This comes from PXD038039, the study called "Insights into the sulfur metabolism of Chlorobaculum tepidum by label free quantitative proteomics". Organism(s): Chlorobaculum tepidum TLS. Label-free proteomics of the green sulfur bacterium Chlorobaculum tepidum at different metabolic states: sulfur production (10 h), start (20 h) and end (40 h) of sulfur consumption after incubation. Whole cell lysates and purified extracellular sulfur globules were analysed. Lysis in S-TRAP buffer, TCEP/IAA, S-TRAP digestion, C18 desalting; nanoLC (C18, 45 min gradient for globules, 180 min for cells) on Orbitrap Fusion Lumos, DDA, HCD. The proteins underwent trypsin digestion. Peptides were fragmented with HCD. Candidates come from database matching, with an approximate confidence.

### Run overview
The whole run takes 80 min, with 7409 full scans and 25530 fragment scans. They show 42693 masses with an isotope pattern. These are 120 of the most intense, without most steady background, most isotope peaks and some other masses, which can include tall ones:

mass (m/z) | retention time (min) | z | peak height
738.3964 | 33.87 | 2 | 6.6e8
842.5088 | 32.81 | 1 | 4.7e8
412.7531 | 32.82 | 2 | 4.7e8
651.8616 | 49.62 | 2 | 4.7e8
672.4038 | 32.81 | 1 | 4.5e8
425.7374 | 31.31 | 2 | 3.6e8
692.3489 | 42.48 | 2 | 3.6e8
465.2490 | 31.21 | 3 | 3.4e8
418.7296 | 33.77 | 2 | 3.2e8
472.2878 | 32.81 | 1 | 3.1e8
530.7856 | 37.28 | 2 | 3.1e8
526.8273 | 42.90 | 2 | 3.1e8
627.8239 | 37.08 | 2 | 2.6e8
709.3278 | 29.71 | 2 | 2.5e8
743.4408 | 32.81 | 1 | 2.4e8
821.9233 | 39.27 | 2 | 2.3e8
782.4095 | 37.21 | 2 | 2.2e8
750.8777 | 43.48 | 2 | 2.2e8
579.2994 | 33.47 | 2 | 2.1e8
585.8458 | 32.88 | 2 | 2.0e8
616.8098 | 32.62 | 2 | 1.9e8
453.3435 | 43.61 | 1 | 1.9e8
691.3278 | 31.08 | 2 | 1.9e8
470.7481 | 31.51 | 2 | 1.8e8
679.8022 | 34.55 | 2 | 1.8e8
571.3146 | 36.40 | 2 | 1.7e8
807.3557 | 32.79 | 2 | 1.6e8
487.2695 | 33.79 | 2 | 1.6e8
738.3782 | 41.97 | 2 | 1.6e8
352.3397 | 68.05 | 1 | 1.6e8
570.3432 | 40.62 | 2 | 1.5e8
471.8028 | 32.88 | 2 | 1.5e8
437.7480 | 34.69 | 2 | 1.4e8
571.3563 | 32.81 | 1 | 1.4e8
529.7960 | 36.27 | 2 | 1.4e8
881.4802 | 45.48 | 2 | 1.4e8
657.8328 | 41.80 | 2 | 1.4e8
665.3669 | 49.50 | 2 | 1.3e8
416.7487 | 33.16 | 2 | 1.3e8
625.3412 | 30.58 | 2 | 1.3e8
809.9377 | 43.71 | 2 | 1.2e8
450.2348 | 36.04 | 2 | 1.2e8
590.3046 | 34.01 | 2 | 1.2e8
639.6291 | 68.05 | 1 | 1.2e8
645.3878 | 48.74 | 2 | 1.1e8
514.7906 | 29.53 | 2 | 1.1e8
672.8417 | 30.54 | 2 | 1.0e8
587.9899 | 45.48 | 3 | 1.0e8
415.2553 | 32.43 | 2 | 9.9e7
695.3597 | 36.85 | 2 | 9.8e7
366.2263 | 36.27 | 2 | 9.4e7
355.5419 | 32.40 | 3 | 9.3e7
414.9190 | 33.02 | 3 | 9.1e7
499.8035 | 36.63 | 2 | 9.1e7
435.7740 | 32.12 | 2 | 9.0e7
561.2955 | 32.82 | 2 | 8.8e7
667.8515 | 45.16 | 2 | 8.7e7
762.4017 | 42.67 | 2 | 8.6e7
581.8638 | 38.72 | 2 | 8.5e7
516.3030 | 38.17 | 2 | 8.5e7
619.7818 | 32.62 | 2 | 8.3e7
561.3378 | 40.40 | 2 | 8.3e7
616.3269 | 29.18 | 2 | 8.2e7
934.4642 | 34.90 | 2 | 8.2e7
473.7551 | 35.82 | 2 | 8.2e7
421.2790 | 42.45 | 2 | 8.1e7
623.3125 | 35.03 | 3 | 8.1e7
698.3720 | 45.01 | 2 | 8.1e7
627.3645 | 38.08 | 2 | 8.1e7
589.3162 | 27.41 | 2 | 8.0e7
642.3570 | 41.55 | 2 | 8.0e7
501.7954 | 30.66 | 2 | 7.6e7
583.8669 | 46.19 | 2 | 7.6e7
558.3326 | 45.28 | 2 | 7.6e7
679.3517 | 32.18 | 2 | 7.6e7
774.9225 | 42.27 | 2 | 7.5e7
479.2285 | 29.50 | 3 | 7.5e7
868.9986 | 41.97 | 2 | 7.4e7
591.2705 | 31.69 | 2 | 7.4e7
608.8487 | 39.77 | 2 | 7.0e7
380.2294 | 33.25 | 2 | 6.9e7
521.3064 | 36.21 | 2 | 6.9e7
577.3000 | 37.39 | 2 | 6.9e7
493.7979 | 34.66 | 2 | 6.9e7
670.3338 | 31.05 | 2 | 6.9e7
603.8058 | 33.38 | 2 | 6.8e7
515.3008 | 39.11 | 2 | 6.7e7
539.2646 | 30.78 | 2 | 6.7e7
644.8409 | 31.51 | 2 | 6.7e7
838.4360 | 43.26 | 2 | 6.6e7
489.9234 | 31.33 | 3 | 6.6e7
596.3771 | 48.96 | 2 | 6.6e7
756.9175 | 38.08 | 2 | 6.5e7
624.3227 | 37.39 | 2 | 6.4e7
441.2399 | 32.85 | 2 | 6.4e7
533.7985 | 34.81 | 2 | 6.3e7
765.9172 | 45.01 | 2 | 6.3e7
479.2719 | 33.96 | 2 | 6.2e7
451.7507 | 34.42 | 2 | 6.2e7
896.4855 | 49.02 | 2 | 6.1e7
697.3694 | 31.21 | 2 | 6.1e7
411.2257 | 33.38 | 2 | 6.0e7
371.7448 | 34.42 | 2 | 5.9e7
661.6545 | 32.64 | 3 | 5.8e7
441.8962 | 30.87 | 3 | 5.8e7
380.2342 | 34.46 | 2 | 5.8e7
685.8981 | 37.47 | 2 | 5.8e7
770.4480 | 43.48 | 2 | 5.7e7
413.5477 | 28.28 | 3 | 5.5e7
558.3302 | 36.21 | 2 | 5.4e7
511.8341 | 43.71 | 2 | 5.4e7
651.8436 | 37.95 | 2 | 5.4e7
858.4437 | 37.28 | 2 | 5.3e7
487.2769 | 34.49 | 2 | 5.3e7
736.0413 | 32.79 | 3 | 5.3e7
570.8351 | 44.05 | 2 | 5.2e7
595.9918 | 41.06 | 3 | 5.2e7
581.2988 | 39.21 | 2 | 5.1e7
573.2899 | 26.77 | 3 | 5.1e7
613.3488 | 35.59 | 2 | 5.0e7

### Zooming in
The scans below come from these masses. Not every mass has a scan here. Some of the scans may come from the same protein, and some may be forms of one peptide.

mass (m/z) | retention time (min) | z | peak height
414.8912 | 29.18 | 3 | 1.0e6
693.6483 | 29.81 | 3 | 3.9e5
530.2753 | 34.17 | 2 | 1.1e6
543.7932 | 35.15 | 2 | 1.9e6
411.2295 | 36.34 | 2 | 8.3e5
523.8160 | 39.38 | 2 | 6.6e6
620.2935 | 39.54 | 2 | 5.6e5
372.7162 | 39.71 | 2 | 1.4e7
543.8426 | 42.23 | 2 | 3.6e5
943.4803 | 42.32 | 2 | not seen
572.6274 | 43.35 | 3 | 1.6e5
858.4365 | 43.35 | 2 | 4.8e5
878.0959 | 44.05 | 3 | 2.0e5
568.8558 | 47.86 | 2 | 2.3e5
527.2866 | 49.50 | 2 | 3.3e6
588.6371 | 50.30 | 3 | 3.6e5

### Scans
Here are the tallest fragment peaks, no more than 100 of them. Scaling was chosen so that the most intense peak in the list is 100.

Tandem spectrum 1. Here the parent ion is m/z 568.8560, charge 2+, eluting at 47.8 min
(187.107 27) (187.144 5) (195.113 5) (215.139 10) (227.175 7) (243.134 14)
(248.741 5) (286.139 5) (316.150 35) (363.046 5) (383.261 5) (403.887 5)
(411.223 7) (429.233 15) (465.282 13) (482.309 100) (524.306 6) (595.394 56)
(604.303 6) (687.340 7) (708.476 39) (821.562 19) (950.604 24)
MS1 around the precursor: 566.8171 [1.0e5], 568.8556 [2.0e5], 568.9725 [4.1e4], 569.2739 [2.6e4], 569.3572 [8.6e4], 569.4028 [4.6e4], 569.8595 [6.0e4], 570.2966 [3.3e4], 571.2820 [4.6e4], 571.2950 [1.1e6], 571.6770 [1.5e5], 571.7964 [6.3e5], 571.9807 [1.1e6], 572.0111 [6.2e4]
Labelled peaks:
482.31: y4
595.39: y5 +I
708.48: y6 +L
821.56: y7 +L
950.60: y8 +E
187.11: b2 +SV
316.15: b3 +E
429.23: b4 +L
465.28: y4-NH3
411.22: b4-H2O
524.31: b5-H2O
195.11: PP internal
215.14: EL-CO internal
227.18: LL internal
243.13: EL internal
Peptide call: SVELLIPPLR, probability 99%
Protein: Sigma-54-dependent transcriptional regulator (CT1497, Q8KCC5)

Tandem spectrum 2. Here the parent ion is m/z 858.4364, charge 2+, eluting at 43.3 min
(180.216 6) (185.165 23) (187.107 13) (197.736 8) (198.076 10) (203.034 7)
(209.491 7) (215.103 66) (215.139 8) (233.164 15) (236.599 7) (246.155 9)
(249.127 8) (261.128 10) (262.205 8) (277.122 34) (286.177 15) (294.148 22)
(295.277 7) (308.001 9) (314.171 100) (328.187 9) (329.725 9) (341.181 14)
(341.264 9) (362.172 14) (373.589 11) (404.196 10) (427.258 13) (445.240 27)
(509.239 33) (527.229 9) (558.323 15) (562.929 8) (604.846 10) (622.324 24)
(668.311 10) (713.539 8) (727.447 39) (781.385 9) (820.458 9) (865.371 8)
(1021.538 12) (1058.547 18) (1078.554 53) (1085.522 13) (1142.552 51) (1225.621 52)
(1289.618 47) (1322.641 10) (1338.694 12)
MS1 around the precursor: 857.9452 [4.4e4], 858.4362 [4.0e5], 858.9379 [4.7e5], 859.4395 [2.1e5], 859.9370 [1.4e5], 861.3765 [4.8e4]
Labelled peaks:
294.15: y2 +M[Oxidation]K
509.24: y4 +SQ
622.32: y5 +L
1085.52: y10
1142.55: y11 +G
1289.62: y12 +F
215.10: b2 +VD
314.17: b3 +V
427.26: b4 +I
277.12: y2-NH3
404.20: y3-H2O
445.24: y4-CH4SO
558.32: y5-CH4SO
820.46: y7-CH4SO
1021.54: y10-CH4SO
1078.55: y11-CH4SO
1225.62: y12-CH4SO
187.11: a2
286.18: a3
328.19: DVI internal
Peptide call: VDVIFGGSGYVLSQM[Oxidation]K, probability 99%
Protein: ABC transporter, periplasmic substrate-binding protein (CT0670, Q8KEL8)

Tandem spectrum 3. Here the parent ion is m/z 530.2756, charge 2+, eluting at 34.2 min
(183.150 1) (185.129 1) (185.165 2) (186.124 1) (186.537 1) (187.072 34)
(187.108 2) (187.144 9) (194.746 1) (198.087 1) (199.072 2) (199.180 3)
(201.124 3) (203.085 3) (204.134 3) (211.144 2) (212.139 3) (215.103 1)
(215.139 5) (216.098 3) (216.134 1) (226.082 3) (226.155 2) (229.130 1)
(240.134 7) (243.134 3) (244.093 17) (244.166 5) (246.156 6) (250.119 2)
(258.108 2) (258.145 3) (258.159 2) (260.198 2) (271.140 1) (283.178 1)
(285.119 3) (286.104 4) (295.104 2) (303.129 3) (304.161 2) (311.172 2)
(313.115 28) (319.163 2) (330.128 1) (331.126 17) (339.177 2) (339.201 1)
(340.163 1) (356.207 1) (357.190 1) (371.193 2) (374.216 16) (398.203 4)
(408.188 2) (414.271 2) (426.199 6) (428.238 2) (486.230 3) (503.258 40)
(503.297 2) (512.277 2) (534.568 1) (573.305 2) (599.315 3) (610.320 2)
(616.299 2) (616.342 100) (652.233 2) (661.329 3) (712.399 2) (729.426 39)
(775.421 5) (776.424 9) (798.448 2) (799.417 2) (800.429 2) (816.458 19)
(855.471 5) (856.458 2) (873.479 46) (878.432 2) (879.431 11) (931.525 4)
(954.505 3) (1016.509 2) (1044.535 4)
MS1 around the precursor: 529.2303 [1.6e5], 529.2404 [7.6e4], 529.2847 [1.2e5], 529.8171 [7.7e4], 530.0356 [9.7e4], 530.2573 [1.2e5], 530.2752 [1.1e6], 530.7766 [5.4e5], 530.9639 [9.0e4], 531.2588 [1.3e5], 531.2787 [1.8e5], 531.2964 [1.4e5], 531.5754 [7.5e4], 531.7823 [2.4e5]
Labelled peaks:
246.16: y2 +AR
374.22: y3 +Q
503.26: y4 +E
616.34: y5 +L
729.43: y6 +I
816.46: y7 +S
873.48: y8 +G
187.07: b2 +DA
244.09: b3 +G
331.13: b4 +S
229.13: y2-NH3
356.21: y3-H2O
357.19: y3-NH3
486.23: y4-NH3
599.32: y5-NH3
712.40: y6-NH3
798.45: y7-H2O
855.47: y8-H2O
856.46: y8-NH3
428.24: y8-H2O(2+)
226.08: b3-H2O
313.12: b4-H2O
426.20: b5-H2O
216.10: a3
303.13: a4
201.12: SI internal
215.14: LE-CO internal
240.13: GSI-H2O internal
243.13: LE internal
258.11: EQ internal
258.15: GSI internal
371.19: LEQ internal
Peptide call: DAGSILEQAR, probability 99%
Protein: Imidazole glycerol phosphate synthase subunit HisF (hisF, Q8KCB0)

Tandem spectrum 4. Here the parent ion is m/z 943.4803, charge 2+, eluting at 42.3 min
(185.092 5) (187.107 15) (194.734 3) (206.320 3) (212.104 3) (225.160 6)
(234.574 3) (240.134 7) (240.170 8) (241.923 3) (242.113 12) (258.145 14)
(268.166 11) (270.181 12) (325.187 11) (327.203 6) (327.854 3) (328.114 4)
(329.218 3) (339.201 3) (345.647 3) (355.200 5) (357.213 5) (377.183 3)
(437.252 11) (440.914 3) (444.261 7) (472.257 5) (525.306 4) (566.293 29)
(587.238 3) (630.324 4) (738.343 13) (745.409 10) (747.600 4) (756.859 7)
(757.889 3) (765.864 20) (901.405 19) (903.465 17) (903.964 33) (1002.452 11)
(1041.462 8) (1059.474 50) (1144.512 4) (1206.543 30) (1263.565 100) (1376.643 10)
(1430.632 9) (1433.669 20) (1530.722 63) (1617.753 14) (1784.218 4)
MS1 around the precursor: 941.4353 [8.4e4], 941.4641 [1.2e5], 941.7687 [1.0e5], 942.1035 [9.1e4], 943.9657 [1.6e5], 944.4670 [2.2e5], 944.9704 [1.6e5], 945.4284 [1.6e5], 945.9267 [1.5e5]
Labelled peaks: no assignments
Peptide call: not identified

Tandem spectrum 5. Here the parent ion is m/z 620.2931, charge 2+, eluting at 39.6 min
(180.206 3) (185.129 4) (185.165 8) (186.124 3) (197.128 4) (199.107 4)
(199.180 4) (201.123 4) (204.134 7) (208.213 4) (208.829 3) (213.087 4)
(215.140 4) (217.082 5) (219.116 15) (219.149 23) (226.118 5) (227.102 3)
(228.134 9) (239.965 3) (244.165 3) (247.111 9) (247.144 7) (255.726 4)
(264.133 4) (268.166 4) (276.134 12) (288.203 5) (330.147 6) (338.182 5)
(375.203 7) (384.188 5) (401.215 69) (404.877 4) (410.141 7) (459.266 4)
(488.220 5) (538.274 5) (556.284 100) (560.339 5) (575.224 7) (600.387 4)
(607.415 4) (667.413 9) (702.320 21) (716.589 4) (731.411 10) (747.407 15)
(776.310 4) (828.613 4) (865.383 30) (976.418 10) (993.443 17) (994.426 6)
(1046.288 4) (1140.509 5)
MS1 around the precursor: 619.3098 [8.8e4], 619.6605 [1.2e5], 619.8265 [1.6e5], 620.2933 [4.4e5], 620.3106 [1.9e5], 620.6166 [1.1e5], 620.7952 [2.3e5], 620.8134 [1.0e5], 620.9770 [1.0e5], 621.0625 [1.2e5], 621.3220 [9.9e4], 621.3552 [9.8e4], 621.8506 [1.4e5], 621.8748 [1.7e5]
Labelled peaks:
401.22: y3 +PER
702.32: y5 +WD
865.38: y6 +Y
993.44: y7 +Q
1140.51: y8 +F
247.14: b2 +VF
375.20: b3 +Q
384.19: y3-NH3
976.42: y7-NH3
488.22: y7-H2O(2+)
219.15: a2
Peptide call: VFQYWDPER, probability 99%
Protein: ABC transporter, periplasmic substrate-binding protein (CT0670, Q8KEL8)

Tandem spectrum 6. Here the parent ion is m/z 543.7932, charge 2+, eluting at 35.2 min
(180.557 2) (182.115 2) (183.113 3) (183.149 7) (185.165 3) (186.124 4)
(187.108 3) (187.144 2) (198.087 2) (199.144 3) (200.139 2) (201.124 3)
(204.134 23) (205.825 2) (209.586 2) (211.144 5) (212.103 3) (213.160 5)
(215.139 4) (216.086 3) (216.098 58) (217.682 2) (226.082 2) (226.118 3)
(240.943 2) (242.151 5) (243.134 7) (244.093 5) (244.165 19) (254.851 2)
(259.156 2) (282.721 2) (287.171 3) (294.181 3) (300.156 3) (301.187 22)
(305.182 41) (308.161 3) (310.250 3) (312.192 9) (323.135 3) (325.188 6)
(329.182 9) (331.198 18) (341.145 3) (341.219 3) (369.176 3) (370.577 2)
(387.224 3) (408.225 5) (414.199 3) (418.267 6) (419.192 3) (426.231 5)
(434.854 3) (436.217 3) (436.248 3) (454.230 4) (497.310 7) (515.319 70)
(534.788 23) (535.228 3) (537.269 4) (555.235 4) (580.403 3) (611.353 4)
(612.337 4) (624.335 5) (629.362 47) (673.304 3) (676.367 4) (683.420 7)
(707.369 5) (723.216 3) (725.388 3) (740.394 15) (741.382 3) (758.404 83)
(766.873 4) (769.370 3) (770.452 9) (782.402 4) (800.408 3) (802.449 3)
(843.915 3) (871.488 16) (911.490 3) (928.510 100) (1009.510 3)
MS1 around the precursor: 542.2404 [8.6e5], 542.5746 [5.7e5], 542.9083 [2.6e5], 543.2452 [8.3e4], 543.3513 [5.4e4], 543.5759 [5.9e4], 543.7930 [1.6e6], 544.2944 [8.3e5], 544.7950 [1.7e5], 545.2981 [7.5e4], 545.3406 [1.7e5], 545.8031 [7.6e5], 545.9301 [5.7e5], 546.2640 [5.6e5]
Labelled peaks:
204.13: y2 +GK
305.18: y3 +T
418.27: y4 +L
515.32: y5 +P
629.36: y6 +N
758.40: y7 +E
871.49: y8 +L
436.25: y8(2+)
928.51: y9 +G
216.10: b3 +SAG
329.18: b4 +L
782.40: b8
186.12: y2-H2O
187.11: y2-NH3
287.17: y3-H2O
497.31: y5-H2O
611.35: y6-H2O
612.34: y6-NH3
740.39: y7-H2O
741.38: y7-NH3
911.49: y9-NH3
198.09: b3-H2O
301.19: a4
534.79: prec-H2O(2+)
183.15: PL-CO internal
187.14: LT-CO internal
211.14: PL internal
212.10: NP internal
215.14: LT internal
226.08: EN-H2O internal
242.15: AGL internal
243.13: LE internal
244.09: EN internal
294.18: PLT-H2O internal
300.16: GLE internal
312.19: PLT internal
323.14: ENP-H2O internal
325.19: NPL internal
341.15: ENP internal
414.20: GLEN internal
426.23: NPLT internal
454.23: LENP internal
Peptide call: SAGLENPLTGK, probability 99%
Protein: Molybdenum ABC transporter, periplasmic molybdenum-binding protein (modA-2, Q8KC81)

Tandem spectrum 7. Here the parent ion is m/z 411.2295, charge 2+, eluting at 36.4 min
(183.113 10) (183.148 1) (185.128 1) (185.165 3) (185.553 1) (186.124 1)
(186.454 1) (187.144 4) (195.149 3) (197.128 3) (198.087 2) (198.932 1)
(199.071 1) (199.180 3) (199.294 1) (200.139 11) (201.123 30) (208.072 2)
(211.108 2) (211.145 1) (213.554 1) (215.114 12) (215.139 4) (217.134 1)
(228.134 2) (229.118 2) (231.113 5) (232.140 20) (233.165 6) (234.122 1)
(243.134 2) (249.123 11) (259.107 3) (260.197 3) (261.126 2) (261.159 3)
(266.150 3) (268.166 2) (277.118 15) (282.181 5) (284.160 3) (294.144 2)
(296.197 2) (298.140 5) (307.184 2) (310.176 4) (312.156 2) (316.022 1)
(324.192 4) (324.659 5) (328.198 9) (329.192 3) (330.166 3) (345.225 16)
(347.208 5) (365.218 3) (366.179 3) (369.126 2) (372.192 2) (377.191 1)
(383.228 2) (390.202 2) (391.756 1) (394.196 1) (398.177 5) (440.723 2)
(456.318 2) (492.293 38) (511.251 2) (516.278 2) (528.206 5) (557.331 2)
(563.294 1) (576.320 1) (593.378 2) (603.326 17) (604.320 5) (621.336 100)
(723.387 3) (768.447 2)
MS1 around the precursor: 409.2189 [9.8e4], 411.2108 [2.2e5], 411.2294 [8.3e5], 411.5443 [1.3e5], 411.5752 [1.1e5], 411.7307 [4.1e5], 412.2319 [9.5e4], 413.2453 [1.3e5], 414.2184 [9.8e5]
Labelled peaks:
232.14: y2 +GR
345.23: y3 +I
492.29: y4 +F
621.34: y5 +E
201.12: b2 +SI
330.17: b3 +E
215.11: y2-NH3
328.20: y3-NH3
603.33: y5-H2O
183.11: b2-H2O
312.16: b3-H2O
215.14: IE-CO internal
233.17: FI-CO internal
243.13: IE internal
249.12: EF-CO internal
259.11: EF-H2O internal
261.16: FI internal
277.12: EF internal
372.19: IEF-H2O internal
390.20: IEF internal
Peptide call: SIEFIGR, probability 95%
Protein: Sigma-54-dependent transcriptional regulator (CT1497, Q8KCC5)

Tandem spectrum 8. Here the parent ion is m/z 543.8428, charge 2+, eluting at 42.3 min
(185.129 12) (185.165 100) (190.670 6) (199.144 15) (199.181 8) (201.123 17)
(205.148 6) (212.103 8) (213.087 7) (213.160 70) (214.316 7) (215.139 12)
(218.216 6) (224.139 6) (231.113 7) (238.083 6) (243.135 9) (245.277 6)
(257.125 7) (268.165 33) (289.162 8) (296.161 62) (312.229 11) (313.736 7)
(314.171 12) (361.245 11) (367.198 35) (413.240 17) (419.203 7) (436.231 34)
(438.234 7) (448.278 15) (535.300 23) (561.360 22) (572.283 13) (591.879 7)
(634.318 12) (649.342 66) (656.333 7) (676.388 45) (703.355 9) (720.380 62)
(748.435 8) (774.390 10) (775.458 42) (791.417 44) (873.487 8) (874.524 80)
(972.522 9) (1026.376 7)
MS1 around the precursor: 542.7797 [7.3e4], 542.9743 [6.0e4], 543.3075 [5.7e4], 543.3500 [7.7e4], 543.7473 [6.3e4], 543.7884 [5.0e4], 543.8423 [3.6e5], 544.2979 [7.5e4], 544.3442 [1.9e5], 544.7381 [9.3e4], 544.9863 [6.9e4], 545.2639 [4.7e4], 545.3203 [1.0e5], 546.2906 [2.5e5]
Labelled peaks:
361.25: y3 +TIK
448.28: y4 +S
561.36: y5 +I
676.39: y6 +D
775.46: y7 +V
874.52: y8 +V
213.16: b2 +LV
312.23: b3 +V
185.17: a2
314.17: VVD internal
413.24: VVVD internal
Peptide call: LVVVDISTIK, probability 99%
Protein: Peptide deformylase (def, Q8KCG7)

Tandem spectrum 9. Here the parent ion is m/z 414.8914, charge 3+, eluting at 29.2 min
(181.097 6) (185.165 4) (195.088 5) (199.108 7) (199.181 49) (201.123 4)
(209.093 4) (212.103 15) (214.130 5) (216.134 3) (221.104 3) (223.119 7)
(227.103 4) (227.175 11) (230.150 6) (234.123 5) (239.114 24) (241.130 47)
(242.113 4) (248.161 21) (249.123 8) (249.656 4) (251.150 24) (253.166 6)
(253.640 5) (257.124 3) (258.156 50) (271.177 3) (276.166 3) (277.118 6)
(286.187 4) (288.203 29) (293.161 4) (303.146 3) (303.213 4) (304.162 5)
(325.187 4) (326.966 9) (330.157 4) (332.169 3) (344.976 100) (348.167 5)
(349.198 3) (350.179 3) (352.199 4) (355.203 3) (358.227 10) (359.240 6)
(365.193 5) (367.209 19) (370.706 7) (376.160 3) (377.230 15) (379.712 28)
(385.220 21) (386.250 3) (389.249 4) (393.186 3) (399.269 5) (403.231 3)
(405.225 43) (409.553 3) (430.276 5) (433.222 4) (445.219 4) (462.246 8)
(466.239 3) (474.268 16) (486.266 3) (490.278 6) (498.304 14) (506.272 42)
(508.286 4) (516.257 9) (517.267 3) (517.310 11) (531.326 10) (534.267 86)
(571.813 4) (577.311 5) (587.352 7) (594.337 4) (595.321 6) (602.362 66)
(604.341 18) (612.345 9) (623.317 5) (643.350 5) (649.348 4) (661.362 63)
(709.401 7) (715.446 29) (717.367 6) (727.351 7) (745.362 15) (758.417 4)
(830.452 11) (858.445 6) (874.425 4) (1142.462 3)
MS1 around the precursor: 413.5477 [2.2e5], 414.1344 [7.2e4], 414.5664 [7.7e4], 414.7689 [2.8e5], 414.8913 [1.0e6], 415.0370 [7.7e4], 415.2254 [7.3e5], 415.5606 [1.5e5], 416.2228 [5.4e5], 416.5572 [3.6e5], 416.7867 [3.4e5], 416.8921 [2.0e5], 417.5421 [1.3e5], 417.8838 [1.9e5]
Labelled peaks:
248.16: y2 +TK
385.22: y3 +H
498.30: y4 +L
249.66: y4(2+)
612.35: y5 +N
709.40: y6 +P
355.20: y6(2+)
258.16: b2 +TR
405.23: b3 +F
534.27: b4 +E
745.36: b6 +PN
858.45: b7 +L
230.15: y2-H2O
367.21: y3-H2O
594.34: y5-H2O
595.32: y5-NH3
241.13: b2-NH3
516.26: b4-H2O
727.35: b6-H2O
377.23: a3
506.27: a4
717.37: a6
830.45: a7
325.19: PNL internal
352.20: LHT internal
365.19: NLH internal
433.22: RFE internal
462.25: PNLH internal
466.24: NLHT internal
Peptide call: TRFEPNLHTK, probability 99%
Protein: Large ribosomal subunit protein bL28 (rpmB, Q93SU8)

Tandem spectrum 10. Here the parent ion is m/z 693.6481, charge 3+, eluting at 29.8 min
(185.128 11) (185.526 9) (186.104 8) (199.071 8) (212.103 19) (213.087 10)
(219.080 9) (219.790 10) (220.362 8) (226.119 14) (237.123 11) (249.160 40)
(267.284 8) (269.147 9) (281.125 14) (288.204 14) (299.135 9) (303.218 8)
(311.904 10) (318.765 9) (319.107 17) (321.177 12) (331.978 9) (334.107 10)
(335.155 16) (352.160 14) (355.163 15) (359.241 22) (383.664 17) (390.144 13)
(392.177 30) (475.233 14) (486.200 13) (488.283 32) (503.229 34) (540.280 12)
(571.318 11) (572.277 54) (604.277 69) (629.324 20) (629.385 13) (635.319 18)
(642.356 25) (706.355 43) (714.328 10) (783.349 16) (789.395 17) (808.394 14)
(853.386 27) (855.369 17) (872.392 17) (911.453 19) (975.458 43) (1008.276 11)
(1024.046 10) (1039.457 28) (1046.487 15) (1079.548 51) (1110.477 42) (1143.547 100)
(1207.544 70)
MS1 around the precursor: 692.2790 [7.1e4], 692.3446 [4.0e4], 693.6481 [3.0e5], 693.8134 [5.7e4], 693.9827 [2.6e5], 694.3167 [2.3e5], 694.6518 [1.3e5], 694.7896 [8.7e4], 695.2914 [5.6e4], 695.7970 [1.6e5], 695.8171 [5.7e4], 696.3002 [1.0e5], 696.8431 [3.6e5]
Labelled peaks:
288.20: y2 +IR
359.24: y3 +A
488.28: y4 +E
853.39: y7 +M[Dioxidation]AM
1039.46: y9 +GE
1207.54: y11 +PA
604.28: y11(2+)
185.13: b2 +IA
503.23: b5 +M[Oxidation]GN
714.33: b7 +PN
872.39: b9 +SA
486.20: b5-NH3
783.35: b8-H2O
808.39: b9-CH4SO
855.37: b9-NH3
475.23: a5
226.12: PAG internal
281.13: PNS-H2O internal
299.14: PNS internal
319.11: M[Oxidation]GN internal
355.16: PAGE internal
390.14: AM[Oxidation]GN internal
Peptide call: IAM[Oxidation]GNPNSAPAGEM[Dioxidation]AMEAIR, probability 50% or IAM[Oxidation]GNPNSAPAGEMAM[Dioxidation]EAIR, probability 40%
These differ only in where the modification sits.
Protein: Molybdenum ABC transporter, periplasmic molybdenum-binding protein (modA-2, Q8KC81)

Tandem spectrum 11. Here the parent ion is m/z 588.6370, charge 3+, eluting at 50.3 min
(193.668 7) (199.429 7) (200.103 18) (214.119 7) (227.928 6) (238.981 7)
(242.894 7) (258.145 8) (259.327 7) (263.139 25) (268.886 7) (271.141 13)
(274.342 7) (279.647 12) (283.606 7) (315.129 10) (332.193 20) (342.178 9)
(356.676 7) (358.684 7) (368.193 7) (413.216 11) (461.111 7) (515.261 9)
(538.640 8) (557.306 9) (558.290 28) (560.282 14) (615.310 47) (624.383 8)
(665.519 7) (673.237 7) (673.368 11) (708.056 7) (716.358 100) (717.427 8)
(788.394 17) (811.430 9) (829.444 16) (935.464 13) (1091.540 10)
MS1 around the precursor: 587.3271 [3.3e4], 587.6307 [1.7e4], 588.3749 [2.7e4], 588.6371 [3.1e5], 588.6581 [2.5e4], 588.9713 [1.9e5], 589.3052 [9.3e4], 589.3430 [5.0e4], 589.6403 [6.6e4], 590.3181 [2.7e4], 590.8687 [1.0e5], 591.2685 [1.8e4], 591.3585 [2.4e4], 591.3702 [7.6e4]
Labelled peaks:
332.19: y3 +GQK
558.29: y5 +PE
279.65: y5(2+)
615.31: y6 +G
716.36: y7 +T
358.68: y7(2+)
829.44: y8 +L
1091.54: y10 +DF
214.12: b3 +AAA
342.18: b4 +Q
413.22: b5 +A
560.28: b6 +F
673.37: b7 +I
788.39: b8 +D
935.46: b9 +F
258.15: y2-NH3
200.10: AQ internal
271.14: AAQ internal
315.13: EGQ internal
Peptide call: AAAQAFIDFLTGPEGQK, probability 99%
Protein: ABC transporter, periplasmic substrate-binding protein (CT0670, Q8KEL8)

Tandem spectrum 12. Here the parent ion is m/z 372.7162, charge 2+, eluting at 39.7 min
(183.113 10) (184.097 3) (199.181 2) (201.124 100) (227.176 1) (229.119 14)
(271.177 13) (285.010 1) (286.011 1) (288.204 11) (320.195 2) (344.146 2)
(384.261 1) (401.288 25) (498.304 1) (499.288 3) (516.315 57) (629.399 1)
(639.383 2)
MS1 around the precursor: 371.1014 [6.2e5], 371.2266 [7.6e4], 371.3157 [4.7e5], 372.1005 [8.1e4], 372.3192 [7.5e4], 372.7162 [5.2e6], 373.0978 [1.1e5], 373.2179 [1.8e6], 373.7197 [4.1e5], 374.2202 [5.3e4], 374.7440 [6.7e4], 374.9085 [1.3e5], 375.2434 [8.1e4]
Labelled peaks:
516.32: y5
629.40: y6 +L
229.12: b2 +DL
499.29: y5-NH3
201.12: a2
Peptide call: DLAAQVK, probability 35%

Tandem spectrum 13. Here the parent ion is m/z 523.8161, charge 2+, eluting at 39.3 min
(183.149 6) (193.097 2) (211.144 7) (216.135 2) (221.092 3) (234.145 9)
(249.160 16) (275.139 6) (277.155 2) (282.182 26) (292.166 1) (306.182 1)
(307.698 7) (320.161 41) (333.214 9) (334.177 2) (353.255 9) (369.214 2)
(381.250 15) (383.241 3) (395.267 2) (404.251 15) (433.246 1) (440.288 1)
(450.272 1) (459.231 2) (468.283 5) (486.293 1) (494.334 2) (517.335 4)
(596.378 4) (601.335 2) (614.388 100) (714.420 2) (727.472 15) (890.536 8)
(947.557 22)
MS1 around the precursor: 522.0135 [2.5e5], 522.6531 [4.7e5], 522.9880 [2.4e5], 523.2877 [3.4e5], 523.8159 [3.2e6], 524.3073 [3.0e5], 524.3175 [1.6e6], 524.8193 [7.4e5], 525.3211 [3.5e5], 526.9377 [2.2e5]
Labelled peaks:
234.15: y2 +SK
333.21: y3 +V
404.25: y4 +A
517.34: y5 +I
614.39: y6 +P
307.70: y6(2+)
727.47: y7 +I
890.54: y8 +Y
947.56: y9 +G
320.16: b3 +VGY
433.25: b4 +I
714.42: b7 +PIA
216.14: y2-H2O
596.38: y6-H2O
292.17: a3
183.15: IP-CO internal
193.10: GY-CO internal
211.14: IP internal
221.09: GY internal
249.16: YI-CO internal
277.16: YI internal
282.18: PIA internal
334.18: GYI internal
381.25: PIAV internal
395.27: IPIA internal
468.28: PIAVS internal
Peptide call: VGYIPIAVSK, probability 99%
Protein: ABC transporter, periplasmic substrate-binding protein (CT0670, Q8KEL8)

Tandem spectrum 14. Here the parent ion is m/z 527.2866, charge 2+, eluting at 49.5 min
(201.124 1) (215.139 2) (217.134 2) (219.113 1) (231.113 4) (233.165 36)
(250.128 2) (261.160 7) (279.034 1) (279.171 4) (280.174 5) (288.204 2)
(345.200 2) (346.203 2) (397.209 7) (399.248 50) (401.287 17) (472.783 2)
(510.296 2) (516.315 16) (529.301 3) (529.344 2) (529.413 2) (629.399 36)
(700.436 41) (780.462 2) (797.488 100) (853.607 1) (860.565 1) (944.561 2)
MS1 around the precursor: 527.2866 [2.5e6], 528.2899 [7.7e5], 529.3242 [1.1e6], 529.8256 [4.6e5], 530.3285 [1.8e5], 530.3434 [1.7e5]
Labelled peaks: no assignments
Peptide call: no peptide assigned

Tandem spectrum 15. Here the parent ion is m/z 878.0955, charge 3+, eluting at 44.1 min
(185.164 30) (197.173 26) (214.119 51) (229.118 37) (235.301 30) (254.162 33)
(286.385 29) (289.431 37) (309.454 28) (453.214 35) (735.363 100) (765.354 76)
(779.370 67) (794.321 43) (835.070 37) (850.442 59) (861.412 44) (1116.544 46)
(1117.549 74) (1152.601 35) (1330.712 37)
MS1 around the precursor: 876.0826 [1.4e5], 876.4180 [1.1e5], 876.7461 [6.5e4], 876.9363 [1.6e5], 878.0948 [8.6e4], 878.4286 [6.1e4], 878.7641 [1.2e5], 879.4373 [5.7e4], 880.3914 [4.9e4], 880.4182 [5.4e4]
Labelled peaks: no assignments
Peptide call: no confident match

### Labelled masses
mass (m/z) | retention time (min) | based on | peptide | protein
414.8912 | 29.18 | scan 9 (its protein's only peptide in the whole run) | TRFEPNLHTK | rpmB (rests on one peptide)
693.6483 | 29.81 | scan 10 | IAM[Oxidation]GNPNSAPAGEM[Dioxidation]AMEAIR (site uncertain) | modA-2
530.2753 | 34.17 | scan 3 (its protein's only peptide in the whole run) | DAGSILEQAR | hisF (rests on one peptide)
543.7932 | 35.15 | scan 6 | SAGLENPLTGK | modA-2
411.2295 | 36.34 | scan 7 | SIEFIGR | Sigma-54-dependent transcriptional regulator (Q8KCC5)
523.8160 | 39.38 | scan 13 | VGYIPIAVSK | ABC transporter, periplasmic substrate-binding protein (Q8KEL8)
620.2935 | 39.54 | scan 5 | VFQYWDPER | ABC transporter, periplasmic substrate-binding protein (Q8KEL8)
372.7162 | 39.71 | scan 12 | DLAAQVK (only a guess) | -
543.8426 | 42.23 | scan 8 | LVVVDISTIK | def
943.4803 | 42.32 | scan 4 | no label | -
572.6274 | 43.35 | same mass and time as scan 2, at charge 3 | VDVIFGGSGYVLSQM[Oxidation]K | ABC transporter, periplasmic substrate-binding protein (Q8KEL8)
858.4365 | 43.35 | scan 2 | VDVIFGGSGYVLSQM[Oxidation]K | ABC transporter, periplasmic substrate-binding protein (Q8KEL8)
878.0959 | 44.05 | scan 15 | no label | -
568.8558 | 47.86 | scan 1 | SVELLIPPLR | Sigma-54-dependent transcriptional regulator (Q8KCC5)
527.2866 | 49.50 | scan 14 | no label | -
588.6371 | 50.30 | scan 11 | AAAQAFIDFLTGPEGQK | ABC transporter, periplasmic substrate-binding protein (Q8KEL8)

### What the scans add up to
- Scans 1 and 7: 2 peptides of Sigma-54-dependent transcriptional regulator (CT1497, Q8KCC5). These scans cover residues 4-10 and 170-179 of its 376 residues.
- Scans 2, 5, 11 and 13: 4 peptides of ABC transporter, periplasmic substrate-binding protein (CT0670, Q8KEL8). These scans cover residues 56-71, 195-203, 217-226 and 232-248 of its 285 residues.
- Scans 6 and 10: 2 peptides of Molybdenum ABC transporter, periplasmic molybdenum-binding protein (modA-2, Q8KC81). These scans cover residues 129-159 of its 248 residues.